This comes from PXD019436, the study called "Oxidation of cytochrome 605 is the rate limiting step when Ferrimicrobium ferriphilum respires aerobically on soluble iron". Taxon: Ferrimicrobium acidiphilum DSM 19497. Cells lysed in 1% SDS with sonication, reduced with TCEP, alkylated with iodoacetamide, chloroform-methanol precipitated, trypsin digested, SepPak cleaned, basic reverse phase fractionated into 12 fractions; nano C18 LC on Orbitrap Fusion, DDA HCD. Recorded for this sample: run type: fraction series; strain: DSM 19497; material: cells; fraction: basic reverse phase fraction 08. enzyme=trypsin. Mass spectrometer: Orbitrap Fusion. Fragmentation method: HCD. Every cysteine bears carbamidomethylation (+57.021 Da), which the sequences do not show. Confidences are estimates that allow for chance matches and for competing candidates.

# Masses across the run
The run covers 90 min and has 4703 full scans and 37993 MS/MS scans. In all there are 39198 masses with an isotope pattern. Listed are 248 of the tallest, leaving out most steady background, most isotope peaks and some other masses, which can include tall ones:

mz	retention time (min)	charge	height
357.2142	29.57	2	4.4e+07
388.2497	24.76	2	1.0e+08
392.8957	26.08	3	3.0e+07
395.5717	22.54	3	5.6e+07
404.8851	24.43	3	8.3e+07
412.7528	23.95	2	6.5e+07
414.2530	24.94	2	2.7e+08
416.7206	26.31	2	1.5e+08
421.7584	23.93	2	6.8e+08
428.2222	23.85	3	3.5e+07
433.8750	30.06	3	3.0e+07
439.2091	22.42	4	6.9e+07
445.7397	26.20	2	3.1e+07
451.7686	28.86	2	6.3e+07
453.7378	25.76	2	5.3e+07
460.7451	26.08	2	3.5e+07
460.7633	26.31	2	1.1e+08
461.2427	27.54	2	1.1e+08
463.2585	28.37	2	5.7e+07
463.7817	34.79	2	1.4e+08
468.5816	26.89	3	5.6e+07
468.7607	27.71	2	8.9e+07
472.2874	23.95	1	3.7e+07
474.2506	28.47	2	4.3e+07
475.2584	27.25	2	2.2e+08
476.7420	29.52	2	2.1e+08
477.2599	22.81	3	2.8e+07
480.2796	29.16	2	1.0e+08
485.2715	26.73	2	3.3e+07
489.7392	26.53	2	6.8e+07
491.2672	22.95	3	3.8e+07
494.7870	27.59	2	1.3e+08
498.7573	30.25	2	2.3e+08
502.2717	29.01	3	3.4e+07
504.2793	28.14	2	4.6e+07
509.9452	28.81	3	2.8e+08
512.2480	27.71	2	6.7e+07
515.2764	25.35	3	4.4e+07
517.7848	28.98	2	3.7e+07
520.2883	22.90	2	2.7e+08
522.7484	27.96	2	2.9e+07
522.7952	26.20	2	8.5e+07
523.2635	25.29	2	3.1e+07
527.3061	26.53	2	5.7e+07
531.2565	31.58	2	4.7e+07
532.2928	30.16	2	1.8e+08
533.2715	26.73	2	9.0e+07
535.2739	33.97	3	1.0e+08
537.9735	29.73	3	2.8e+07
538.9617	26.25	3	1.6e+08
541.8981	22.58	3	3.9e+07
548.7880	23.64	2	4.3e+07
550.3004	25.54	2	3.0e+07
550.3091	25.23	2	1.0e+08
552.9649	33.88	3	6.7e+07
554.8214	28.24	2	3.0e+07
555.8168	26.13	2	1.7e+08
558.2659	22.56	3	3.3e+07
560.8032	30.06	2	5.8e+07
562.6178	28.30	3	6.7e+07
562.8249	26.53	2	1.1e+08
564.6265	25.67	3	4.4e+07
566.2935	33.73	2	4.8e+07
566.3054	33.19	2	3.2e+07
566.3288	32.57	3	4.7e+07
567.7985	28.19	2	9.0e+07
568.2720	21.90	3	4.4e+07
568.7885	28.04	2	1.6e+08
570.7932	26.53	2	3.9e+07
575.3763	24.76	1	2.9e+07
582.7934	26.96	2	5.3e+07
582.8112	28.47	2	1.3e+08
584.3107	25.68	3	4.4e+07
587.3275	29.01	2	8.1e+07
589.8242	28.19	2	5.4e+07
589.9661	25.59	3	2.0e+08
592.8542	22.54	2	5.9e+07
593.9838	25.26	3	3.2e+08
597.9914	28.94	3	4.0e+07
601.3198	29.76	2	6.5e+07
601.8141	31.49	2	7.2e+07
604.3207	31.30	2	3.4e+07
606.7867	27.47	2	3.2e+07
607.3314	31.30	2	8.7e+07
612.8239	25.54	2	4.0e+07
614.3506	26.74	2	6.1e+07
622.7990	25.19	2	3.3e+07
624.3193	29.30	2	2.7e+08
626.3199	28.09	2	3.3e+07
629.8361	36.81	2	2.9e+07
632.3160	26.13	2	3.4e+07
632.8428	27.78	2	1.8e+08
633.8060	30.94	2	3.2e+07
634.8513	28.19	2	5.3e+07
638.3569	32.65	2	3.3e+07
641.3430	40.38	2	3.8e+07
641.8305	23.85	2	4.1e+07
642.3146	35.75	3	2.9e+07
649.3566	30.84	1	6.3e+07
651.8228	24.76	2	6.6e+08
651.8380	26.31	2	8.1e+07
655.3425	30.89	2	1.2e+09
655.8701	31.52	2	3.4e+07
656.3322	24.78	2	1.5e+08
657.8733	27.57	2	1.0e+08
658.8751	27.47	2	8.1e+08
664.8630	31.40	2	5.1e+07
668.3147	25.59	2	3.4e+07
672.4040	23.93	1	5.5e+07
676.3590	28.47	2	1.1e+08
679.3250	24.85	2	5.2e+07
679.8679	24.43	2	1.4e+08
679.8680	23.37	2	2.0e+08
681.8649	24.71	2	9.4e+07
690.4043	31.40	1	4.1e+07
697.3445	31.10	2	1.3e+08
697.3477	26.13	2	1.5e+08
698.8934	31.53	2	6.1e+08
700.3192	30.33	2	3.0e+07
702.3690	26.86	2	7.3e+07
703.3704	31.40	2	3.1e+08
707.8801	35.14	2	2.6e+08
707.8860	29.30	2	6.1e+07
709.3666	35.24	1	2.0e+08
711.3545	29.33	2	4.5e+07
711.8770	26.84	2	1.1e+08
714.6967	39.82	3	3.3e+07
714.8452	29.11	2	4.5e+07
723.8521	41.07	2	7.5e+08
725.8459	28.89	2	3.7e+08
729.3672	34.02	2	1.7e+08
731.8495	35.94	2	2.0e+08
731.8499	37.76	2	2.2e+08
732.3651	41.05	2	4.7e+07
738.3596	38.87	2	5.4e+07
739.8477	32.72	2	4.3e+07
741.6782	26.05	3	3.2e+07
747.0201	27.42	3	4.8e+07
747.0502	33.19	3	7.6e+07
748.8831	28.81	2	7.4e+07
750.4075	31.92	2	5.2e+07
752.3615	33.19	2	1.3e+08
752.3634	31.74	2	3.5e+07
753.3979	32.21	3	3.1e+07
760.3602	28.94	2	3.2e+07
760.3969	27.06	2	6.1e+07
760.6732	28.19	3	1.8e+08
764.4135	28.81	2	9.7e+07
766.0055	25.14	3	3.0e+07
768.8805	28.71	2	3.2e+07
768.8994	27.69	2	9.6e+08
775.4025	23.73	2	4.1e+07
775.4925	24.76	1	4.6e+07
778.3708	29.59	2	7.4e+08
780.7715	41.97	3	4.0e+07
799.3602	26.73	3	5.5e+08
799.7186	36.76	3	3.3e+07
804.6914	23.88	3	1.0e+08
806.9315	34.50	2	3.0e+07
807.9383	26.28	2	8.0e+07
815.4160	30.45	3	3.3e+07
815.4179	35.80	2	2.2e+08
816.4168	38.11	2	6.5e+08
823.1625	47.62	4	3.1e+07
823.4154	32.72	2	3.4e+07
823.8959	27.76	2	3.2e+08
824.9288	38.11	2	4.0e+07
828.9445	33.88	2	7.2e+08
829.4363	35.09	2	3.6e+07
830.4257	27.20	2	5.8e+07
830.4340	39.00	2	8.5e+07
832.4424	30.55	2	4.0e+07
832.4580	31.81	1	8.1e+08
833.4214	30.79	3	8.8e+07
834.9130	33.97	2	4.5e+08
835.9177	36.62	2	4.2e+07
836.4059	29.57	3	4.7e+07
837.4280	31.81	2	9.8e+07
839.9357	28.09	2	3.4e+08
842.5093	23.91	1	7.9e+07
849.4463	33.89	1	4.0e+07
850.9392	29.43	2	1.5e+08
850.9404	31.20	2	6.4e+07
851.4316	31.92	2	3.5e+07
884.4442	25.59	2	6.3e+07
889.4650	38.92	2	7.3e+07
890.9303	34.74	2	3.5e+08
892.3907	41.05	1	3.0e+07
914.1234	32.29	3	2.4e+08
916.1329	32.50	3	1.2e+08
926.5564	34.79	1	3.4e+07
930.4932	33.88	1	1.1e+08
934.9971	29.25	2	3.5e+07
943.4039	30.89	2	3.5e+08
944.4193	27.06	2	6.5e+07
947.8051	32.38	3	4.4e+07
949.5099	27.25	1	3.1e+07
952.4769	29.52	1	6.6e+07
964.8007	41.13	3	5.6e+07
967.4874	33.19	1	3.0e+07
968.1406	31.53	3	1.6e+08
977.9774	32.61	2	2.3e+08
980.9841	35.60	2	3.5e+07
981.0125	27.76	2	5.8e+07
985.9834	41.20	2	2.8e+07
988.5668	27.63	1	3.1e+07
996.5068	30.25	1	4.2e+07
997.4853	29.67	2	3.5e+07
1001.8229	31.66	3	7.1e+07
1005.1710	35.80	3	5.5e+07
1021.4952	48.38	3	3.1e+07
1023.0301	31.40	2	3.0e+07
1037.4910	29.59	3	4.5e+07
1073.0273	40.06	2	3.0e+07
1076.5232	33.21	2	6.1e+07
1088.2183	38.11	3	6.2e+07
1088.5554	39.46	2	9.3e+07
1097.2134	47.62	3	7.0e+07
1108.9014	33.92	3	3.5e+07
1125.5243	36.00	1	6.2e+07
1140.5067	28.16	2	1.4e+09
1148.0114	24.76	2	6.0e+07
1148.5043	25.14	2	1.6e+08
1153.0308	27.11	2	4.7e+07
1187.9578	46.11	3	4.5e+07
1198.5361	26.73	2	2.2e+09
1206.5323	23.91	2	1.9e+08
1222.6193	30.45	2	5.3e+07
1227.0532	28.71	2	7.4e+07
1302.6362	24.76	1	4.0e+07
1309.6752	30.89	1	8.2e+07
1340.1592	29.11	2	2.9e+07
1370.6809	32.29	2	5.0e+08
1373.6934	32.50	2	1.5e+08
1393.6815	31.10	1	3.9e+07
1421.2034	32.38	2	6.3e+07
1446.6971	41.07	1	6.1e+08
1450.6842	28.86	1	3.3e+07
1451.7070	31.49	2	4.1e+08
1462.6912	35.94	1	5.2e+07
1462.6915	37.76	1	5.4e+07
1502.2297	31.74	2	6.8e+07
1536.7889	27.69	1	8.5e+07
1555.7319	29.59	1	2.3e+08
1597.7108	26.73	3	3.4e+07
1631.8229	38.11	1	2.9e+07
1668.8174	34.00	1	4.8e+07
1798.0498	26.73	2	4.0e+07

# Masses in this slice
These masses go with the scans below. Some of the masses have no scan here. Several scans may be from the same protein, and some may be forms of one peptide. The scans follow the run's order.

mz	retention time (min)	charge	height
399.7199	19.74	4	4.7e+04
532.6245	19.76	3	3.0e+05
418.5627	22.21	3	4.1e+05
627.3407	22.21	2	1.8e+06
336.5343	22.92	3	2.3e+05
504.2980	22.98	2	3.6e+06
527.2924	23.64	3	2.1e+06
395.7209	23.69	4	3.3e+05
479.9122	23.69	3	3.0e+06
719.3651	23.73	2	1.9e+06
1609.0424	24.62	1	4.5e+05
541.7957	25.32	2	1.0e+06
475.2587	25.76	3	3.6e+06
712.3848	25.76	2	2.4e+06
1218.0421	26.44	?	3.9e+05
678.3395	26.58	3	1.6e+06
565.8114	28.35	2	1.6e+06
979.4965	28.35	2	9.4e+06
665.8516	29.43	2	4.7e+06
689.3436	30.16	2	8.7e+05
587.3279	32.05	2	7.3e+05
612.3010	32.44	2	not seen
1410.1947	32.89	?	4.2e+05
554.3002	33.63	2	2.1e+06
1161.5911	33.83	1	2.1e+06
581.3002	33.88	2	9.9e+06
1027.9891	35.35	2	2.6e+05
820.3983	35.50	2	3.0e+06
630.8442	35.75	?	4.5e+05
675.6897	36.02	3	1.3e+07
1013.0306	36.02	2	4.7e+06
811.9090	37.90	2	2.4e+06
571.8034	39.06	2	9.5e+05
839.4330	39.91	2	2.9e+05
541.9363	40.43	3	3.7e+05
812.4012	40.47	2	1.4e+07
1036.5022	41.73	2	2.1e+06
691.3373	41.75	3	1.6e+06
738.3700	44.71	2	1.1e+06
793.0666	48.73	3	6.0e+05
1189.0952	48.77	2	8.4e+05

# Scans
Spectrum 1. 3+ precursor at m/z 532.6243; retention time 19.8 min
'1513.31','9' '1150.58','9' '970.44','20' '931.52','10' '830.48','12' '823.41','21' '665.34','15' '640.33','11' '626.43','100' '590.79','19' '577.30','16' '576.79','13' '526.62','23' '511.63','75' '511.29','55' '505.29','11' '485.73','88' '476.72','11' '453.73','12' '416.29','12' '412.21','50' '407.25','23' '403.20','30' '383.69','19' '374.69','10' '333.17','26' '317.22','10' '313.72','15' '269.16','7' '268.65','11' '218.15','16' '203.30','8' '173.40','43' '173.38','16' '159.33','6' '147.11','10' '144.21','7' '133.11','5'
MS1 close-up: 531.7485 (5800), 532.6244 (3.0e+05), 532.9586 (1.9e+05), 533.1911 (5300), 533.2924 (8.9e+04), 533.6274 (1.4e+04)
Fragment annotation: y1 (147.11), y2 (218.15), b4(2+) (268.65), y6(2+) (313.72), y3 (317.22), b5(2+) (333.17), b6-H2O(2+) (374.69), b6(2+) (383.69), b7-H2O(2+) (403.20), b3 (407.25), b7(2+) (412.21), y4 (416.29), b8-H2O(2+) (476.72), b8(2+) (485.73), p-CH4SO(3+) (511.29), p-CH4SO(3+) iso1 (511.63), p-H2O(3+) (526.62), b10(2+) (590.79), y6 (626.43), b11(2+) (640.33), b5 (665.34), b7 (823.41), y8 (830.48), y9 (931.52), b8 (970.44)
Assignment: RLHEETGM[+15.9949]PIVVAK (0.99)

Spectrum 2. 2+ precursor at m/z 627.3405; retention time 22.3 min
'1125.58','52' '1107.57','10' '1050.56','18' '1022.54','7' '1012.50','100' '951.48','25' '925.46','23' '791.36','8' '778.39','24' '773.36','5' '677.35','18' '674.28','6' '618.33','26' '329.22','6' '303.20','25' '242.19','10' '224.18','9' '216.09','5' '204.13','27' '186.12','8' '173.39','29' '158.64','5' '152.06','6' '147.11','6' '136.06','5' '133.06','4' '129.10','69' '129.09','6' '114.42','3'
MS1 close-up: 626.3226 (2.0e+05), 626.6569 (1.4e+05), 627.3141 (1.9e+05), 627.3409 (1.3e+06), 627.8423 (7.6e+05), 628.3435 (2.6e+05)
Fragment annotation: y1-H2O (129.10), y1 (147.11), y2-H2O (186.12), y2 (204.13), b2-H2O (224.18), b2 (242.19), y3 (303.20), b3 (329.22), p-H2O(2+) (618.33), y7 (677.35), y8 (778.39), y9 (925.46), b9 (951.48), y10 (1012.50), b10 (1050.56), b11 (1107.57), y11 (1125.58)
Assignment: KLSFTGSTEVGK (0.99)

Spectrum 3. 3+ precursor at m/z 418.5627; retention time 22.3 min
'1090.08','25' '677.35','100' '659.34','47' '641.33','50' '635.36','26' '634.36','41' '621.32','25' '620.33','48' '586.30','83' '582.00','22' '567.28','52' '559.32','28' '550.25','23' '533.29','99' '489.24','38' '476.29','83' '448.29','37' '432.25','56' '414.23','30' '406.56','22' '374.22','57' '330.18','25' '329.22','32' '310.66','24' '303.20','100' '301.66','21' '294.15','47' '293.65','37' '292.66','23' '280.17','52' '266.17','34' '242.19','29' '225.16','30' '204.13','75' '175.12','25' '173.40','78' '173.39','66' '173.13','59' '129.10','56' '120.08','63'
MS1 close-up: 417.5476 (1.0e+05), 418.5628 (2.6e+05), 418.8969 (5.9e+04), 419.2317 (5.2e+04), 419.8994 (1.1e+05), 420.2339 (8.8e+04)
The same neutral mass as scan 2, in a different charge state and at about the same time. Recurring here: that scan's b2, b3, y2, y3 and y7.
Fragment annotation: imm(F) (120.08), y1-H2O (129.10), y2 (204.13), b2-NH3 (225.16), b2 (242.19), b5-H2O(2+) (280.17), y6-H2O(2+) (301.66), y3 (303.20), y6(2+) (310.66), b3 (329.22), y7-H2O(2+) (330.18), y4-H2O (414.23), y4 (432.25), a4 (448.29), b4 (476.29), y5 (533.29), b5-H2O (559.32), y6 (620.33), b6 (634.36), y7-H2O (659.34), y7 (677.35)
Assignment: KLSFTGSTEVGK (0.99)

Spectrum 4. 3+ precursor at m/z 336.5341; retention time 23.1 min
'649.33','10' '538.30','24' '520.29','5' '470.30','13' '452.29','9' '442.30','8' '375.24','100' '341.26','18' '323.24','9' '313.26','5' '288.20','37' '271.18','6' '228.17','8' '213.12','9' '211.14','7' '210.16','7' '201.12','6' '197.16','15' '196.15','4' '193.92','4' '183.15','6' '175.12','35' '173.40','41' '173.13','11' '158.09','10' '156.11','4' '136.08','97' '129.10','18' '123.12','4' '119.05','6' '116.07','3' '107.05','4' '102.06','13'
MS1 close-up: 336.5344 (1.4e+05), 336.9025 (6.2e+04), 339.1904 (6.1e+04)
Fragment annotation: imm(E) (102.06), imm(Y) (136.08), y1-NH3 (158.09), internal SL-CO (173.13), y1 (175.12), internal SL (201.12), b2-H2O (210.16), b2-NH3 (211.14), b2 (228.17), y2-NH3 (271.18), y2 (288.20), a3 (313.26), b3-H2O (323.24), b3 (341.26), y3 (375.24), a4 (442.30), b4-H2O (452.29), b4 (470.30), y4-H2O (520.29), y4 (538.30), y5-H2O (649.33)
Assignment: KVLEYSLR (0.99)

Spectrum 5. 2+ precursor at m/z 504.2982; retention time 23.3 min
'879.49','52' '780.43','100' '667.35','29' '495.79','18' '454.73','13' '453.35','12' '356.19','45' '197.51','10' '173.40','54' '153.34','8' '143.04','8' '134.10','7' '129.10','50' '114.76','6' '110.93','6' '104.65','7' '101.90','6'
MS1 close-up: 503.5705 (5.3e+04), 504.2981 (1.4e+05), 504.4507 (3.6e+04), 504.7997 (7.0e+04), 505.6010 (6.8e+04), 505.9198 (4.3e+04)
Fragment annotation: p-NH3(2+) (495.79), y5 (667.35), y6 (780.43), y7 (879.49)
Assignment: KVLEYSLR (0.90)

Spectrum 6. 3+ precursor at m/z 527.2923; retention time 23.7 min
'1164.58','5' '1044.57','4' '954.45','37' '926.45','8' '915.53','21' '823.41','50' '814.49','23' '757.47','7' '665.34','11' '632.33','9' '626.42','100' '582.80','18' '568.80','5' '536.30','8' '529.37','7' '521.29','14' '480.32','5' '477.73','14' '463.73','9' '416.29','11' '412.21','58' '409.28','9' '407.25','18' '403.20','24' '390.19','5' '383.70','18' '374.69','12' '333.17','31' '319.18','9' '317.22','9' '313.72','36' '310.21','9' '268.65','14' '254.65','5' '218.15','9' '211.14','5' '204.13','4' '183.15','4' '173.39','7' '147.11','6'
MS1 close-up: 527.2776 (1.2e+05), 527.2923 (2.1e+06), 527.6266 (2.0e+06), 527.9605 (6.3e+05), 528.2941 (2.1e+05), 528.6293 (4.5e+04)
Against scan 1, the neutral mass is about 16.00 Da lighter. The peaks in common include scan 1's b7, b7(2+), y1, y2, y3, y4, y6 and y6(2+). Moved by the same mass, divided by the ion's charge: scan 1's b8 to 954.45, b8(2+) to 477.73, b10(2+) to 582.80, b11(2+) to 632.33, y8 to 814.49.
Fragment annotation: y1 (147.11), internal PI-CO (183.15), b3(2+) (204.13), internal PI (211.14), y2 (218.15), b4(2+) (268.65), internal PIV (310.21), y6(2+) (313.72), y3 (317.22), b5(2+) (333.17), b6-H2O(2+) (374.69), b6(2+) (383.70), b7-H2O(2+) (403.20), b3 (407.25), internal PIVV (409.28), b7(2+) (412.21), y4 (416.29), b8(2+) (477.73), internal PIVVA (480.32), p-H2O(3+) (521.29), y5 (529.37), b4 (536.30), b10(2+) (582.80), y6 (626.42), b11(2+) (632.33), b5 (665.34), y7 (757.47), y8 (814.49), b7 (823.41), y9 (915.53), a8 (926.45), b8 (954.45), y10 (1044.57), b10 (1164.58)
Assignment: RLHEETGMPIVVAK (0.99)

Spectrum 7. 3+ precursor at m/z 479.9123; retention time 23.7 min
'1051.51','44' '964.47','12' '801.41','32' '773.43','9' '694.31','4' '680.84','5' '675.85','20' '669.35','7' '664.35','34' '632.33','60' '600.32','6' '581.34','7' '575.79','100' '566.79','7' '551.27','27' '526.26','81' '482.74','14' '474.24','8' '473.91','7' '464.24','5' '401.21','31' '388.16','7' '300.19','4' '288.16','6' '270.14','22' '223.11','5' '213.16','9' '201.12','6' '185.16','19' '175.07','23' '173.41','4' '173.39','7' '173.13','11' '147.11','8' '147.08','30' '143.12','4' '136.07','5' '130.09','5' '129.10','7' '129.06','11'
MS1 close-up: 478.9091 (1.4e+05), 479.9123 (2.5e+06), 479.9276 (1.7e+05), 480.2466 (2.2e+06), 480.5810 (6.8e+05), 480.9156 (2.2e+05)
Fragment annotation: y1-H2O (129.10), y1-NH3 (130.09), imm(Y) (136.07), a2 (147.08), y1 (147.11), internal SL-CO (173.13), b2 (175.07), internal LV-CO (185.16), internal SL (201.12), internal LV (213.16), b3-H2O (270.14), b3 (288.16), internal SLV (300.19), internal SYH (388.16), y7(2+) (401.21), y4 (464.24), p-H2O(3+) (473.91), p-H2O(3+) iso1 (474.24), y8(2+) (482.74), y9(2+) (526.26), y5 (551.27), y10-H2O(2+) (566.79), y10(2+) (575.79), y11(2+) (632.33), y6 (664.35), y12(2+) (675.85), y7 (801.41), y8 (964.47), y9 (1051.51)
Assignment: SSLVSYHLSSTEK (0.99)

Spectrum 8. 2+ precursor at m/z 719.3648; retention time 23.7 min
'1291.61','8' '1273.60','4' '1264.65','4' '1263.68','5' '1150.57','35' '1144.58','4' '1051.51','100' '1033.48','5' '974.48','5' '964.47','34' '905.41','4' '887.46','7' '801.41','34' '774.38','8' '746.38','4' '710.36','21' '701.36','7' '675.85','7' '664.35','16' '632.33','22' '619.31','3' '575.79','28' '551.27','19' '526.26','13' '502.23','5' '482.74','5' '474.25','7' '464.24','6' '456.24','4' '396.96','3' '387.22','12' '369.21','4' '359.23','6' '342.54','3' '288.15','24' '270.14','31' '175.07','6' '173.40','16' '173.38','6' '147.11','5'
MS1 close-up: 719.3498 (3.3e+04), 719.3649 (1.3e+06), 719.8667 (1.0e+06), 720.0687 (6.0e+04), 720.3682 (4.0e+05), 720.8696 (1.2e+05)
The same neutral mass as scan 7, at another charge and at about the same time. The peaks in common include scan 7's y7, y8, y8(2+), y9, y9(2+), y10(2+), y11(2+) and y12(2+).
Fragment annotation: y1 (147.11), b2 (175.07), b3-H2O (270.14), b3 (288.15), a4 (359.23), b4-H2O (369.21), b4 (387.22), b5-H2O (456.24), y4 (464.24), b5 (474.25), y8(2+) (482.74), y9(2+) (526.26), y5 (551.27), y10(2+) (575.79), b6-H2O (619.31), y11(2+) (632.33), y6 (664.35), y12(2+) (675.85), p-H2O(2+) (710.36), a7 (746.38), b7 (774.38), y7 (801.41), b8 (887.46), y8 (964.47), y9 (1051.51), y10 (1150.57), b12-H2O (1273.60), b12 (1291.61)
Assignment: SSLVSYHLSSTEK (0.99)

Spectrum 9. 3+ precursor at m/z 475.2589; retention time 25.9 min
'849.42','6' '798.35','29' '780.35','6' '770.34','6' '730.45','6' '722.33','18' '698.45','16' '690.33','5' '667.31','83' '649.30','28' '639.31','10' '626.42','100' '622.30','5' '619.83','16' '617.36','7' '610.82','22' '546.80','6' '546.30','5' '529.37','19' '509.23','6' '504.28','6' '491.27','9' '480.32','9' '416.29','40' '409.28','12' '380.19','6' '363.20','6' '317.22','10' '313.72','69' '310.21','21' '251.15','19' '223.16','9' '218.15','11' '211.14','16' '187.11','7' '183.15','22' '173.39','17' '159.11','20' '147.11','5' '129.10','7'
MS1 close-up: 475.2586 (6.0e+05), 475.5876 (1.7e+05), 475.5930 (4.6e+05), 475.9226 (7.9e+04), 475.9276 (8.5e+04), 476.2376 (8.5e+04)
Compared with scan 6, the neutral mass is about 156.10 Da lighter. The peaks in common include scan 6's y1, y2, y3, y4, y5, y6 and y6(2+). Moved by the same mass: scan 6's b3 to 251.15 (b2 here), b4 to 380.19 (b3 here), b5 to 509.23 (b4 here), b7 to 667.31 (b6 here), b8 to 798.35 (b7 here).
Fragment annotation: y1-H2O (129.10), y1 (147.11), y3(2+) (159.11), internal PI-CO (183.15), internal PI (211.14), y2 (218.15), a2 (223.16), b2 (251.15), internal PIV (310.21), y6(2+) (313.72), y3 (317.22), b3 (380.19), internal PIVV (409.28), y4 (416.29), internal PIVVA (480.32), b4 (509.23), y5 (529.37), y6 (626.42), a6 (639.31), b6-H2O (649.30), b6 (667.31), a7 (770.34), b7 (798.35)
Assignment: LHEETGMPIVVAK (0.99)

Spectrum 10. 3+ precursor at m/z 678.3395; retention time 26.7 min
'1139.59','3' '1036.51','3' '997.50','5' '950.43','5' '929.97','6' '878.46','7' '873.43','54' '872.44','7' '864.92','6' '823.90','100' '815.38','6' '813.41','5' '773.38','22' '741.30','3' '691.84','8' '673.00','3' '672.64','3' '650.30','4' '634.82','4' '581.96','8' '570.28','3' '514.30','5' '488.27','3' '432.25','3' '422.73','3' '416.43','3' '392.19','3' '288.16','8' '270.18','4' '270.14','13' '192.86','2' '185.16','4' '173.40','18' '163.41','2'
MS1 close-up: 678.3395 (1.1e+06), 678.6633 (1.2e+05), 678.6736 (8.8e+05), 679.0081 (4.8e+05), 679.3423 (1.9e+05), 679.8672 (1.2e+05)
Fragment annotation: b3-H2O (270.14), b3 (288.16), b5 (488.27), y4 (514.30), y11(2+) (634.82), y12(2+) (691.84), y13(2+) (773.38), y14-NH3(2+) (815.38), y14(2+) (823.90), y15-NH3(2+) (864.92), y15(2+) (873.43), y16(2+) (929.97), y9 (997.50), b9 (1036.51)
Assignment: SSLVTYNRDPSNANPLER (0.99)

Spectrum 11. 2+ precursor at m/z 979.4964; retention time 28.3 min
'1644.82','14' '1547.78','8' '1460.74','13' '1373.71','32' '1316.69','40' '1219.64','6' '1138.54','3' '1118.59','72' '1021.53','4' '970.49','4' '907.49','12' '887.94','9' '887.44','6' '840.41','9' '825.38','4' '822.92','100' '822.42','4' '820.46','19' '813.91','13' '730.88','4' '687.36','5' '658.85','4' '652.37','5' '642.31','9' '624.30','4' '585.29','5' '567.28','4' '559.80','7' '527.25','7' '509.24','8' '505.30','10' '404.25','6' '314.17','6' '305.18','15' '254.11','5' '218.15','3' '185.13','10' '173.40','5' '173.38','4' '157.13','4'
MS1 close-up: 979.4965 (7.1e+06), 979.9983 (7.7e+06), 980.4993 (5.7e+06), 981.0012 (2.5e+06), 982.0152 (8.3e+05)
Fragment annotation: a2 (157.13), b2 (185.13), y2 (218.15), y3 (305.18), b3 (314.17), y4 (404.25), y5 (505.30), internal PSSGPT (527.25), y11(2+) (559.80), b6-H2O (567.28), b6 (585.29), b7-H2O (624.30), b7 (642.31), y6 (652.37), y13(2+) (658.85), y14(2+) (687.36), y15(2+) (730.88), y17-H2O(2+) (813.91), y8 (820.46), y17(2+) (822.92), b9 (840.41), y18(2+) (887.44), y18(2+) iso1 (887.94), y9 (907.49), p-H2O(2+) (970.49), y10 (1021.53), y11 (1118.59), b12 (1138.54), y12 (1219.64), y13 (1316.69), y14 (1373.71), y15 (1460.74), y16 (1547.78), y17 (1644.82)
Assignment: LAEPSSGPTPNSPAFTVSAK (0.99)

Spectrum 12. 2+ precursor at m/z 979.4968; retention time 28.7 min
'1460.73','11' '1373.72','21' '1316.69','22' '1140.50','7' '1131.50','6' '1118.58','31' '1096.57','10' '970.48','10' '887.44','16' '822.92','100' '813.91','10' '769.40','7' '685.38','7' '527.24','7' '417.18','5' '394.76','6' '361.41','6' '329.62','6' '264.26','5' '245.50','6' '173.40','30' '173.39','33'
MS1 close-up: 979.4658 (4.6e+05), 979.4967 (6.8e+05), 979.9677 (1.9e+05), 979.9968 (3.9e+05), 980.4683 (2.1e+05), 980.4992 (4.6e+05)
The same precursor as scan 11 and at about the same time. The peaks in common include that scan's y11, y13, y14, y15, y17(2+) and y18(2+).
Fragment annotation: y17-H2O(2+) (813.91), y17(2+) (822.92), y18(2+) (887.44), p-H2O(2+) (970.48), y11 (1118.58), y13 (1316.69), y14 (1373.72), y15 (1460.73)
Assignment: LAEPSSGPTPNSPAFTVSAK (0.90)

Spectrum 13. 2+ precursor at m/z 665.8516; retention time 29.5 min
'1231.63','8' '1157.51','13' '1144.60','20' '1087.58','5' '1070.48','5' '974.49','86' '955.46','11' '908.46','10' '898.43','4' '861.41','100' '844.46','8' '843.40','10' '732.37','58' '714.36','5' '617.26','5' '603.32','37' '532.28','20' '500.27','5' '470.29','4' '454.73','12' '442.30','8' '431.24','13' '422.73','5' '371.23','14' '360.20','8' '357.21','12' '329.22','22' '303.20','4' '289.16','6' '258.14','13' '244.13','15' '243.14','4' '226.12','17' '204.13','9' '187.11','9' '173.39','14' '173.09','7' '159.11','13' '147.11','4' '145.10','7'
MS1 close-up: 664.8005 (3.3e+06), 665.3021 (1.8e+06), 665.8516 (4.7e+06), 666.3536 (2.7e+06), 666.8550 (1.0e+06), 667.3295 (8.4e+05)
Fragment annotation: internal AT-CO (145.10), a2 (159.11), internal AT (173.09), b2 (187.11), b3-H2O (226.12), internal LE (243.14), b3 (244.13), internal SGL (258.14), y3 (289.16), a4 (329.22), b4 (357.21), y4 (360.20), internal SGLL (371.23), y5 (431.24), a5 (442.30), b5 (470.29), y6 (532.28), y7 (603.32), y8-H2O (714.36), y8 (732.37), y9-H2O (843.40), y9 (861.41), y10 (974.49), y11 (1087.58), y12 (1144.60), y13 (1231.63)
Assignment: VSGLLEEATAAGGR (0.99)

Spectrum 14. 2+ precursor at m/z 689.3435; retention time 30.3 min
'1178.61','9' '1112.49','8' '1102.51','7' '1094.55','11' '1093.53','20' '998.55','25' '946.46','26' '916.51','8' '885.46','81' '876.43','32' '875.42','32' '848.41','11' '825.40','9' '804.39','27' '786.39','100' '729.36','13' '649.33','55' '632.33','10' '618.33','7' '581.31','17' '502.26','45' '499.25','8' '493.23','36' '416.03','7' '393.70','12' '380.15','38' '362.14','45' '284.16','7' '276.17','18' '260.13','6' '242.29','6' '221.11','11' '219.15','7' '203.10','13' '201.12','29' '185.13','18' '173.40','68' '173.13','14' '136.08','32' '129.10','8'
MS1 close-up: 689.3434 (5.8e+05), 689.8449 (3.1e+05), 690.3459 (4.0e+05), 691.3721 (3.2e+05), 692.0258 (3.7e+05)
Fragment annotation: imm(Y) (136.08), y2 (276.17), b3-H2O (362.14), b3 (380.15), y6(2+) (393.70), b4 (493.23), y4 (502.26), y9(2+) (581.31), y5 (649.33), b6 (729.36), y6 (786.39), b7 (876.43), y7 (885.46), y8 (998.55)
Assignment: DTYIVHFPETR (0.99)

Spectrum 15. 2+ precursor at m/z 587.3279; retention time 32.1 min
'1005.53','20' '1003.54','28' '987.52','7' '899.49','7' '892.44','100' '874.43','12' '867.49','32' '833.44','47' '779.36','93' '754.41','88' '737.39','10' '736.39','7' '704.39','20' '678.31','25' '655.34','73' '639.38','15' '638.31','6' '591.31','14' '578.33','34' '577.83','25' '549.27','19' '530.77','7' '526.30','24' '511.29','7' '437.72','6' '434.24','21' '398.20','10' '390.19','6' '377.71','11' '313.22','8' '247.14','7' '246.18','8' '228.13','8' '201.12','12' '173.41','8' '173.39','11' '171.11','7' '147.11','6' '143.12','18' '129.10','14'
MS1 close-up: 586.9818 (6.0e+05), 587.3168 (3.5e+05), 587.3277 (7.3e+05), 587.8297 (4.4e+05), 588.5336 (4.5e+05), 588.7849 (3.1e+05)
Fragment annotation: a2 (143.12), b2 (171.11), b3 (228.13), p-H2O(2+) (578.33), y5 (591.31), y6 (704.39), y7 (833.44), y9 (1003.54)
Assignment: GIGIELTESVR (0.99)
Another precursor seems to contribute: DIKPSNVLLTEDGMVK (3+), giving y1 (147.11), y2 (246.18), y4 (434.24), y5 (549.27), b6 (655.34), y6 (678.31), b7 (754.41), y7 (779.36), b8 (867.49), y8 (892.44), y9 (1005.53)

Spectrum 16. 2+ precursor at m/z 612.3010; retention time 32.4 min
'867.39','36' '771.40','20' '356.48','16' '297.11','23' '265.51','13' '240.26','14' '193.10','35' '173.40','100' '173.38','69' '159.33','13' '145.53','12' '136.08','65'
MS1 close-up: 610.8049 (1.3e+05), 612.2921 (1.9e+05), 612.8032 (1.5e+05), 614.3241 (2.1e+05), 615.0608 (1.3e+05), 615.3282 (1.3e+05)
Fragment annotation: imm(Y) (136.08), y2 (297.11), b8 (771.40), y8 (867.39)
Assignment: LVGSPPGYVGYD (0.85)

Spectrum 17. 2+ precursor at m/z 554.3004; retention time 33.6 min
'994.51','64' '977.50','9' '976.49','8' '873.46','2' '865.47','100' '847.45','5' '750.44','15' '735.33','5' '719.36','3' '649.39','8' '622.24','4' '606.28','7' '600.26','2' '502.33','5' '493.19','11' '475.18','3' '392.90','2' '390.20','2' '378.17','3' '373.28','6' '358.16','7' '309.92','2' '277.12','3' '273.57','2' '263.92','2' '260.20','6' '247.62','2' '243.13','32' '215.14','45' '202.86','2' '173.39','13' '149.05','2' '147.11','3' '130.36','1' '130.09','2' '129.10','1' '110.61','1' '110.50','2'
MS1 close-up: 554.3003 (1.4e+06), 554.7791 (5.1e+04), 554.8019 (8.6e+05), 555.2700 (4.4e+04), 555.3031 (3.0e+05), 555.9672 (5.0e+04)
Fragment annotation: y1-H2O (129.10), y1-NH3 (130.09), y1 (147.11), a2 (215.14), b2 (243.13), y2 (260.20), internal FE (277.12), b3 (358.16), y3 (373.28), internal TFE (378.17), internal FEI (390.20), internal EDTF (493.19), y4 (502.33), b5 (606.28), y5 (649.39), b6 (735.33), y6 (750.44), y7-H2O (847.45), y7 (865.47), y8 (994.51)
Assignment: IEDTFEILK (0.99)

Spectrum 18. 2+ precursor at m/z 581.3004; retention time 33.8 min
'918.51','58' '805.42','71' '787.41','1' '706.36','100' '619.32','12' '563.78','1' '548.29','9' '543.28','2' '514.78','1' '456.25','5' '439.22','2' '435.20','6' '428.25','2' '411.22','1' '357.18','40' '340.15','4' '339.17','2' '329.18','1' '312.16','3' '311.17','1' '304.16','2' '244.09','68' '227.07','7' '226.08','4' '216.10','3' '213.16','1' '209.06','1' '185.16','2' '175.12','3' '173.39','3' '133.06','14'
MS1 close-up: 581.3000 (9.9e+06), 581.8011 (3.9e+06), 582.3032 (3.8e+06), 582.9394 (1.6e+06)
Fragment annotation: y1 (175.12), internal LV-CO (185.16), internal LV (213.16), a2 (216.10), b2-H2O (226.08), b2-NH3 (227.07), b2 (244.09), y2 (304.16), a3 (329.18), b3-H2O (339.17), b3-NH3 (340.15), b3 (357.18), a4 (428.25), y3 (435.20), b4-NH3 (439.22), b4 (456.25), y9-H2O(2+) (514.78), b5 (543.28), y4 (548.29), y5 (619.32), y6 (706.36), y7-H2O (787.41), y7 (805.42), y8 (918.51)
Assignment: DQLVSALMER (0.99)

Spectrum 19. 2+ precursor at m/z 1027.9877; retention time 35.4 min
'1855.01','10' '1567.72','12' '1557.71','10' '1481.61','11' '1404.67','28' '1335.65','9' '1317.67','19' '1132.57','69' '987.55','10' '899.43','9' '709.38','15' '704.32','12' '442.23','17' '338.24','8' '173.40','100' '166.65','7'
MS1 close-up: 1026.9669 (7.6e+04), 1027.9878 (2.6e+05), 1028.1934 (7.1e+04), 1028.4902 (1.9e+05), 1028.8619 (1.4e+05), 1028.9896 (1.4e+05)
Fragment annotation: y6 (704.32), y10 (1132.57), y13 (1404.67), y14 (1567.72)
Assignment: SSLAEYSGQPFAIGQ[+0.9840]VDER (0.55)

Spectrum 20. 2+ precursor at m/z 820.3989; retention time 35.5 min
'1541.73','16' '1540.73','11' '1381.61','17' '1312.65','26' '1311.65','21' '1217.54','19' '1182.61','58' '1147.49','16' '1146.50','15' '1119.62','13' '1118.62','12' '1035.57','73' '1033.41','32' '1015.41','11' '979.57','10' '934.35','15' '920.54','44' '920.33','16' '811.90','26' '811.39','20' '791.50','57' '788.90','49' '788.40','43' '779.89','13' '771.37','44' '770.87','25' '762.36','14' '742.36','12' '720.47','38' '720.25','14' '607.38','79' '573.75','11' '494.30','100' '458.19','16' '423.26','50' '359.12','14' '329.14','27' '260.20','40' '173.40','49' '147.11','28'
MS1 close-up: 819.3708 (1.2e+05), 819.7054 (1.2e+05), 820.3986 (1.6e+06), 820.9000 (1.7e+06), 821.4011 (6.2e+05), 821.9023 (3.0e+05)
Fragment annotation: y1 (147.11), y2 (260.20), b4 (329.14), internal GGDE (359.12), y3 (423.26), b5 (458.19), y4 (494.30), y5 (607.38), b7 (720.25), y6 (720.47), y13(2+) (742.36), y14-NH3(2+) (762.36), y14(2+) (770.87), y14(2+) iso1 (771.37), p-CH4SO(2+) (788.40), p-CH4SO(2+) iso1 (788.90), y7 (791.50), p-H2O(2+) (811.39), p-H2O(2+) iso1 (811.90), b9 (920.33), y8 (920.54), b10-H2O (1015.41), b10 (1033.41), y9 (1035.57), y10-CH4SO (1118.62), y10-CH4SO iso1 (1119.62), b11 (1146.50), b11 iso1 (1147.49), y10 (1182.61), b12 (1217.54), y11 (1311.65), y11 iso1 (1312.65), y14 (1540.73), y14 iso1 (1541.73)
Assignment: VGGDEM[+15.9949]DEAIIAYIK (0.99)

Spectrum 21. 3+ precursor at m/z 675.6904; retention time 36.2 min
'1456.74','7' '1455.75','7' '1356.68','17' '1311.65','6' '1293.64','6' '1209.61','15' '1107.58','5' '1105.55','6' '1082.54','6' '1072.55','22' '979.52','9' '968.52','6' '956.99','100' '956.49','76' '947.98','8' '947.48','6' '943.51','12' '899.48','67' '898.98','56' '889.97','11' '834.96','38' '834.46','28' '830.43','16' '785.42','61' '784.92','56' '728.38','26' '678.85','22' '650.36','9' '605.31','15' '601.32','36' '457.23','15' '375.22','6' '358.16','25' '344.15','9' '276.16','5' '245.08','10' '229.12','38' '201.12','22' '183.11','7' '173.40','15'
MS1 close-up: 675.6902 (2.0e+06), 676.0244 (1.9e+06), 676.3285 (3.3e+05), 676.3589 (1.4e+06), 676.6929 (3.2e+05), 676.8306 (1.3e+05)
Fragment annotation: a2 (201.12), b2 (229.12), internal DE (245.08), y2 (276.16), internal DEV (344.15), b3 (358.16), y3 (375.22), b4 (457.23), y5 (601.32), y10(2+) (605.31), y11(2+) (678.85), y12(2+) (728.38), y13(2+) (784.92), y13(2+) iso1 (785.42), y7 (830.43), y14(2+) (834.46), y14(2+) iso1 (834.96), y15-H2O(2+) (889.97), y15(2+) (898.98), y15(2+) iso1 (899.48), y8 (943.51), y16-H2O(2+) (947.48), y16-NH3(2+) (947.98), y16(2+) (956.49), y16(2+) iso1 (956.99), y9 (1072.55), y10 (1209.61), y11 (1356.68), y12 (1455.75)
Assignment: IDEVIVFHELTQPEVEK (0.99)

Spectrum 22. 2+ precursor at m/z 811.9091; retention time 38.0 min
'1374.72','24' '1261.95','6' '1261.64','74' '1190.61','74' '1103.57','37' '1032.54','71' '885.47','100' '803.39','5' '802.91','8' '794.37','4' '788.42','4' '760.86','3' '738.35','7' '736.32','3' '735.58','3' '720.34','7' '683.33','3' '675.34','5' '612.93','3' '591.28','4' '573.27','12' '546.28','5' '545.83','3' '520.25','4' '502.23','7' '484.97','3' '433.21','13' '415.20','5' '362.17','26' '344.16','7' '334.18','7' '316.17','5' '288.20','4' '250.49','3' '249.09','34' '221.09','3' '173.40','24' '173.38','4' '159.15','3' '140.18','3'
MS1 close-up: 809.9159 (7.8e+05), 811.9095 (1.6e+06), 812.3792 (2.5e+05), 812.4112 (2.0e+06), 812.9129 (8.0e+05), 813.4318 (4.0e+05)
Fragment annotation: a2 (221.09), b2 (249.09), y2 (288.20), a3 (334.18), b3-H2O (344.16), b3 (362.17), b4-H2O (415.20), b4 (433.21), b5-H2O (502.23), b5 (520.25), y4 (546.28), b6-H2O (573.27), b6 (591.28), y5 (675.34), b7-H2O (720.34), b7 (738.35), y6 (788.42), p-H2O(2+) (802.91), p-NH3(2+) (803.39), y7 (885.47), y8 (1032.54), y9 (1103.57), y10 (1190.61), y11 (1261.64), y12 (1374.72)
Assignment: M[+15.9949]TLASAFPLEEELR (0.99)

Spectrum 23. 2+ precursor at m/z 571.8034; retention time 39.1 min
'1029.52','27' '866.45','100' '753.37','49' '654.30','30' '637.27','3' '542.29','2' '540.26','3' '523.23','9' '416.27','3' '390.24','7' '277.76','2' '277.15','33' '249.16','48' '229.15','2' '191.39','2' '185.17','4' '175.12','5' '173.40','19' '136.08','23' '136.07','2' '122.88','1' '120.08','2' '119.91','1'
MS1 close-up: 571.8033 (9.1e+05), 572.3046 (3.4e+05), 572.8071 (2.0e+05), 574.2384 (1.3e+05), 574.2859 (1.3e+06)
Fragment annotation: imm(F) (120.08), imm(Y) (136.08), y1 (175.12), a2 (249.16), b2 (277.15), b3 (390.24), y3-NH3 (523.23), y3 (540.26), y4-NH3 (637.27), y4 (654.30), y5 (753.37), y6 (866.45), y7 (1029.52)
Assignment: IYLVNW[+31.9898]FR (0.90)

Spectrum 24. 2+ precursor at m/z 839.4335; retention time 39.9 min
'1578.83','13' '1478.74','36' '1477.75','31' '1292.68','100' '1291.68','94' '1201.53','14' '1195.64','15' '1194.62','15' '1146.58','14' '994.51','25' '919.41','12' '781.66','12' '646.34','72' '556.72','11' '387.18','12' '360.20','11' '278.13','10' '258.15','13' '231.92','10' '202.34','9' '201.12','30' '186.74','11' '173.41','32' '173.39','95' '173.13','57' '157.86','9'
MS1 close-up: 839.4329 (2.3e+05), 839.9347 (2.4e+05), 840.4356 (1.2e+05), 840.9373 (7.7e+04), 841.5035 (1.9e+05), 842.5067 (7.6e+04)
Fragment annotation: a2 (173.13), b2 (201.12), b3 (258.15), b4 (387.18), y11(2+) (646.34), y8 (994.51), y10 (1194.62), y10 iso1 (1195.64), y11 (1291.68), y11 iso1 (1292.68), y13 (1477.75), y13 iso1 (1478.74)
Assignment: TVGEPSIEDTFEILK (0.90)

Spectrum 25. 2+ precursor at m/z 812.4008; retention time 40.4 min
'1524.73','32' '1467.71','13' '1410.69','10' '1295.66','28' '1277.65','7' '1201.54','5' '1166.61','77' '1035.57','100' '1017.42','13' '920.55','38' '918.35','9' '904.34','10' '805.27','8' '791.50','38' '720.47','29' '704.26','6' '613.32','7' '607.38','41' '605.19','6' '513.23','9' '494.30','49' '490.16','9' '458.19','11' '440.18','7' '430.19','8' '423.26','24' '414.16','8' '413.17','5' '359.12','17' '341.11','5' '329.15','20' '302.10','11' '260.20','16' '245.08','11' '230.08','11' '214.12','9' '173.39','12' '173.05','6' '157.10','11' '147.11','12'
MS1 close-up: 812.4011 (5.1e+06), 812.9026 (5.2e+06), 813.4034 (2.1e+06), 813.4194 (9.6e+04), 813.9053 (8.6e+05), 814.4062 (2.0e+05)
Against scan 20, this peptide measures about 16.00 Da lighter. The peaks in common include scan 20's y2, y3, y4, y5, y6, y7, y8 and y9. Moved by the same mass: scan 20's b7 to 704.26, b9 to 904.34, b10 to 1017.42, b12 to 1201.54, y10 to 1166.61.
Fragment annotation: y1 (147.11), b2 (157.10), internal GD (173.05), b3 (214.12), internal GGD (230.08), internal DE (245.08), y2 (260.20), internal GDE (302.10), b4 (329.15), internal GGDE (359.12), y3 (423.26), a5 (430.19), b5-H2O (440.18), b5 (458.19), y4 (494.30), y5 (607.38), b7 (704.26), y6 (720.47), y7 (791.50), b9 (904.34), y8 (920.55), b10 (1017.42), y9 (1035.57), y10 (1166.61), b12 (1201.54), y11-H2O (1277.65), y11 (1295.66), y12 (1410.69), y13 (1467.71), y14 (1524.73)
Assignment: VGGDEMDEAIIAYIK (0.99)

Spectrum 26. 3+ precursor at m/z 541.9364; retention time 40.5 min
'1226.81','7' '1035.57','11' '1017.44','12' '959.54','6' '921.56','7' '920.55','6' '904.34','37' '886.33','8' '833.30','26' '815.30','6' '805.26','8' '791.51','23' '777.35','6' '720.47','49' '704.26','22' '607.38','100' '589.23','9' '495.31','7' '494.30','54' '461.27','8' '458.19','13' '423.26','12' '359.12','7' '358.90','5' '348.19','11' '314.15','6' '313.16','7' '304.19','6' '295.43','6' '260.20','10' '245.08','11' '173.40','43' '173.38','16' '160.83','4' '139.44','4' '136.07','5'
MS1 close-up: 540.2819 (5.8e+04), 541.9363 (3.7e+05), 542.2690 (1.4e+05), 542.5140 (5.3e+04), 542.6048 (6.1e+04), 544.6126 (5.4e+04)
The same neutral mass as scan 25, at another charge and at about the same time. The peaks in common include that scan's y2, y3, y4, y5, y6, y7, y8 and y9.
Fragment annotation: imm(Y) (136.07), internal DE (245.08), y2 (260.20), y5(2+) (304.19), internal IAY (348.19), y3 (423.26), b5 (458.19), y4 (494.30), b6 (589.23), y5 (607.38), b7 (704.26), y6 (720.47), y7 (791.51), b8-H2O (815.30), b8 (833.30), b9-H2O (886.33), b9 (904.34), y8 (920.55), y9 (1035.57)
Assignment: VGGDEMDEAIIAYIK (0.99)

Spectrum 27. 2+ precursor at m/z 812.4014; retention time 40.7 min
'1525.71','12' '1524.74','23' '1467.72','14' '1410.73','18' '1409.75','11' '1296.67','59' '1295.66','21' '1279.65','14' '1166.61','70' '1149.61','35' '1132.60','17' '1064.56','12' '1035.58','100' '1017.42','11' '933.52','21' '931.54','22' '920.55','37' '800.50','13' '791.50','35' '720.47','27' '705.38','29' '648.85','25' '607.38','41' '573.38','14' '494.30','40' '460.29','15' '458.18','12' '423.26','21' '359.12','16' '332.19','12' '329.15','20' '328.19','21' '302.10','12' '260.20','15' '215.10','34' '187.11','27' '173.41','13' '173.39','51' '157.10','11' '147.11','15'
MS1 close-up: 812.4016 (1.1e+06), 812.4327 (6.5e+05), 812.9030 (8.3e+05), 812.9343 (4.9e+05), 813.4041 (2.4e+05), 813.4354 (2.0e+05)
The same neutral mass as scan 26, at another charge and at about the same time. The peaks in common include scan 26's y2, y3, y4, y5, y6, y7, y8 and y9.
Fragment annotation: y1 (147.11), b2 (157.10), y2 (260.20), internal GDE (302.10), b4 (329.15), internal GGDE (359.12), y3 (423.26), b5 (458.18), y4 (494.30), y5 (607.38), y6 (720.47), y7 (791.50), y8 (920.55), b10 (1017.42), y9 (1035.58), y10 (1166.61), y11 (1295.66), y13 (1467.72), y14 (1524.74)
Assignment: VGGDEMDEAIIAYIK (0.99)

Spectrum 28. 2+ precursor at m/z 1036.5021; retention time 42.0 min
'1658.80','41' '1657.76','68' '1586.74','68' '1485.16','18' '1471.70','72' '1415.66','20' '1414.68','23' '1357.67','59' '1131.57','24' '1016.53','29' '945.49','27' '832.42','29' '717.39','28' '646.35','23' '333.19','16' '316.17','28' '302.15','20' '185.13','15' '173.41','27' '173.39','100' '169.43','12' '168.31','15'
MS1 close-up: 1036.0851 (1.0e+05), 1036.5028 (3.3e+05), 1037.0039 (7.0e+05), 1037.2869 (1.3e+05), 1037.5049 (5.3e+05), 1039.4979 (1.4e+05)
Fragment annotation: b2 (185.13), internal AMV (302.15), b3 (316.17), y3 (333.19), y6 (646.35), y7 (717.39), y8 (832.42), y9 (945.49), y10 (1016.53), y11 (1131.57), y13 (1357.67), y14 (1414.68), y15 (1471.70), y16 (1586.74), y17 (1657.76)
Assignment: IAMVADGGPEDAIDALEAASR (0.99)

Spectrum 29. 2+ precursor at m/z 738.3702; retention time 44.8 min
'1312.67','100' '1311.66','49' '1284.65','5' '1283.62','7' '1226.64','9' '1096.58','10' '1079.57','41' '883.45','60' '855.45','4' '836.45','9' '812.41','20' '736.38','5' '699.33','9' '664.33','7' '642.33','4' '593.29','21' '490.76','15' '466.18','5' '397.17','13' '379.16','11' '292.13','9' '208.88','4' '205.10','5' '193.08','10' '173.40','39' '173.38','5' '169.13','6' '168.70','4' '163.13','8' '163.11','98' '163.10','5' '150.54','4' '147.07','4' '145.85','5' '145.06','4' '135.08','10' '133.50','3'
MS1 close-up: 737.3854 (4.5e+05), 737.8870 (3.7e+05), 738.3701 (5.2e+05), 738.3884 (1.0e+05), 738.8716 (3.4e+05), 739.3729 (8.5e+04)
Fragment annotation: y2 (193.08), internal FGS (292.13), y4-H2O (379.16), y4 (397.17), b8(2+) (490.76), y6 (593.29), b11(2+) (642.33), y7 (664.33), b5 (699.33), b6 (812.41), b7 (883.45), b9 (1079.57), b10 (1226.64)
Assignment: FLHDWLAPVFGSS (0.99)

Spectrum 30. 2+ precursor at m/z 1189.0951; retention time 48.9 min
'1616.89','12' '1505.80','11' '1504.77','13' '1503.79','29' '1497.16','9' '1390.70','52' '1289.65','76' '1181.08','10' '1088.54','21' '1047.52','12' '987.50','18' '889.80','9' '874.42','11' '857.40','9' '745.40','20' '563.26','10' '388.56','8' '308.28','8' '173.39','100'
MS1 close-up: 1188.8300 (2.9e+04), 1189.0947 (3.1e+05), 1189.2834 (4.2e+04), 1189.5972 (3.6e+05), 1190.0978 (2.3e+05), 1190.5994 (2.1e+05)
Fragment annotation: y7 (745.40), b8 (874.42), b9 (987.50), y18(2+) (1047.52), b10 (1088.54), y11 (1289.65), y12 (1390.70), y13 (1503.79), y14 (1616.89)
Assignment: SPVGPCYLITPWNFPLAMGTR (0.90)

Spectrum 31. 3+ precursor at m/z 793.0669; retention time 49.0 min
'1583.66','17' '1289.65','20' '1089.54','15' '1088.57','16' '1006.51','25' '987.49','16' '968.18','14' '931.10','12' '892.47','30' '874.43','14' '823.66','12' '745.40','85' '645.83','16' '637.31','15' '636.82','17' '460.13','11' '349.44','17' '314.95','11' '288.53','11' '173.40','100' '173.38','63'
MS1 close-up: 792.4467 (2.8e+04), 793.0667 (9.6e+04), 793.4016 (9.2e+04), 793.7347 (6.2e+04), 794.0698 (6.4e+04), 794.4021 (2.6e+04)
Same neutral mass as scan 30, in a different charge state and at about the same time. Shared peaks include that scan's b9, y7 and y11.
Fragment annotation: y7 (745.40), y8 (892.47), b9 (987.49), y9 (1006.51), y11 (1289.65)
Assignment: SPVGPCYLITPWNFPLAMGTR (0.90)

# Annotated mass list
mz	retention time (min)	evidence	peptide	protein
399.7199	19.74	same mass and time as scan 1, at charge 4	RLHEETGM[+15.9949]PIVVAK	mreB1
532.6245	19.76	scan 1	RLHEETGM[+15.9949]PIVVAK	mreB1
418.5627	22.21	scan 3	KLSFTGSTEVGK	gabD2
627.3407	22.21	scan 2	KLSFTGSTEVGK	gabD2
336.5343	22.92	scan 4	KVLEYSLR	clpC1
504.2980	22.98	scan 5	KVLEYSLR	clpC1
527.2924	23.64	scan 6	RLHEETGMPIVVAK	mreB1
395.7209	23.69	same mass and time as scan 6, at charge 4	RLHEETGMPIVVAK	mreB1
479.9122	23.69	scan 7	SSLVSYHLSSTEK	nuoL
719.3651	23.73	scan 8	SSLVSYHLSSTEK	nuoL
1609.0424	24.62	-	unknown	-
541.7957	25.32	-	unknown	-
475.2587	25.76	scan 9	LHEETGMPIVVAK	mreB1
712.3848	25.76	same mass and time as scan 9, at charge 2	LHEETGMPIVVAK	mreB1
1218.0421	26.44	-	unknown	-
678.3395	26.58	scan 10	SSLVTYNRDPSNANPLER	pgl
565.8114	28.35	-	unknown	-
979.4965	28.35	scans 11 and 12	LAEPSSGPTPNSPAFTVSAK	clpC1
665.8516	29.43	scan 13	VSGLLEEATAAGGR	gabD2
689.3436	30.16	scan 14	DTYIVHFPETR	pckG
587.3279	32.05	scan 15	GIGIELTESVR	clpC1
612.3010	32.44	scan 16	LVGSPPGYVGYD	clpC1
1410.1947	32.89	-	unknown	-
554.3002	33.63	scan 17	IEDTFEILK	clpC1
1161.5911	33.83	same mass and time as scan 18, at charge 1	DQLVSALMER	pckG
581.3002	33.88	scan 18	DQLVSALMER	pckG
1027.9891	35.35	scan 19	SSLAEYSGQPFAIGQ[+0.9840]VDER (uncertain)	pgl, if the peptide is right
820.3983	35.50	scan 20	VGGDEM[+15.9949]DEAIIAYIK	mreB1
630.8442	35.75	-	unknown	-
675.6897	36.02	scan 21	IDEVIVFHELTQPEVEK	clpC1
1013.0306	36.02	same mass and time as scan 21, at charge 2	IDEVIVFHELTQPEVEK	clpC1
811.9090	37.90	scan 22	M[+15.9949]TLASAFPLEEELR	mreB1
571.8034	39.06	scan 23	IYLVNW[+31.9898]FR	pckG
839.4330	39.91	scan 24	TVGEPSIEDTFEILK	clpC1
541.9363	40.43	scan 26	VGGDEMDEAIIAYIK	mreB1
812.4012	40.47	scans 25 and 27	VGGDEMDEAIIAYIK	mreB1
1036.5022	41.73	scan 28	IAMVADGGPEDAIDALEAASR	gabD2
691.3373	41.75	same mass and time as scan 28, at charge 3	IAMVADGGPEDAIDALEAASR	gabD2
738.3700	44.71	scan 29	FLHDWLAPVFGSS	nuoL
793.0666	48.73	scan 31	SPVGPCYLITPWNFPLAMGTR	gabD2
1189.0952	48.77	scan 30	SPVGPCYLITPWNFPLAMGTR	gabD2

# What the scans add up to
- Scans 1, 6, 9, 20, 22, 25, 26 and 27: 4 peptides of Cell shape-determining protein MreB (mreB1, A0A0D8FY42). These scans cover residues 184-198, 215-228 and 301-314 of its 343 residues.
- Scans 2, 3, 13, 28, 30 and 31: 4 peptides of Succinate-semialdehyde dehydrogenase [NADP(+)] GabD (gabD2, A0A0D8FTL2). These scans cover residues 44-64, 150-170, 234-245 and 346-359 of its 489 residues.
- Scans 4, 5, 11, 12, 15, 16, 17, 21 and 24: 7 peptides of ATP-dependent Clp protease ATP-binding subunit ClpC1 (clpC1, A0A0D8FUM5). These scans cover residues 79-106, 358-372, 606-617, 724-740 and 757-767 of its 842 residues.
- Scans 7, 8 and 29: 2 peptides of NADH-quinone oxidoreductase subunit L (nuoL, A0A0D8FYQ5). These scans cover residues 482-505 of its 625 residues.
- Scans 14, 18 and 23: 3 peptides of Phosphoenolpyruvate carboxykinase [GTP] (pckG, A0A0D8FW99). These scans cover residues 35-44, 190-200 and 478-485 of its 591 residues.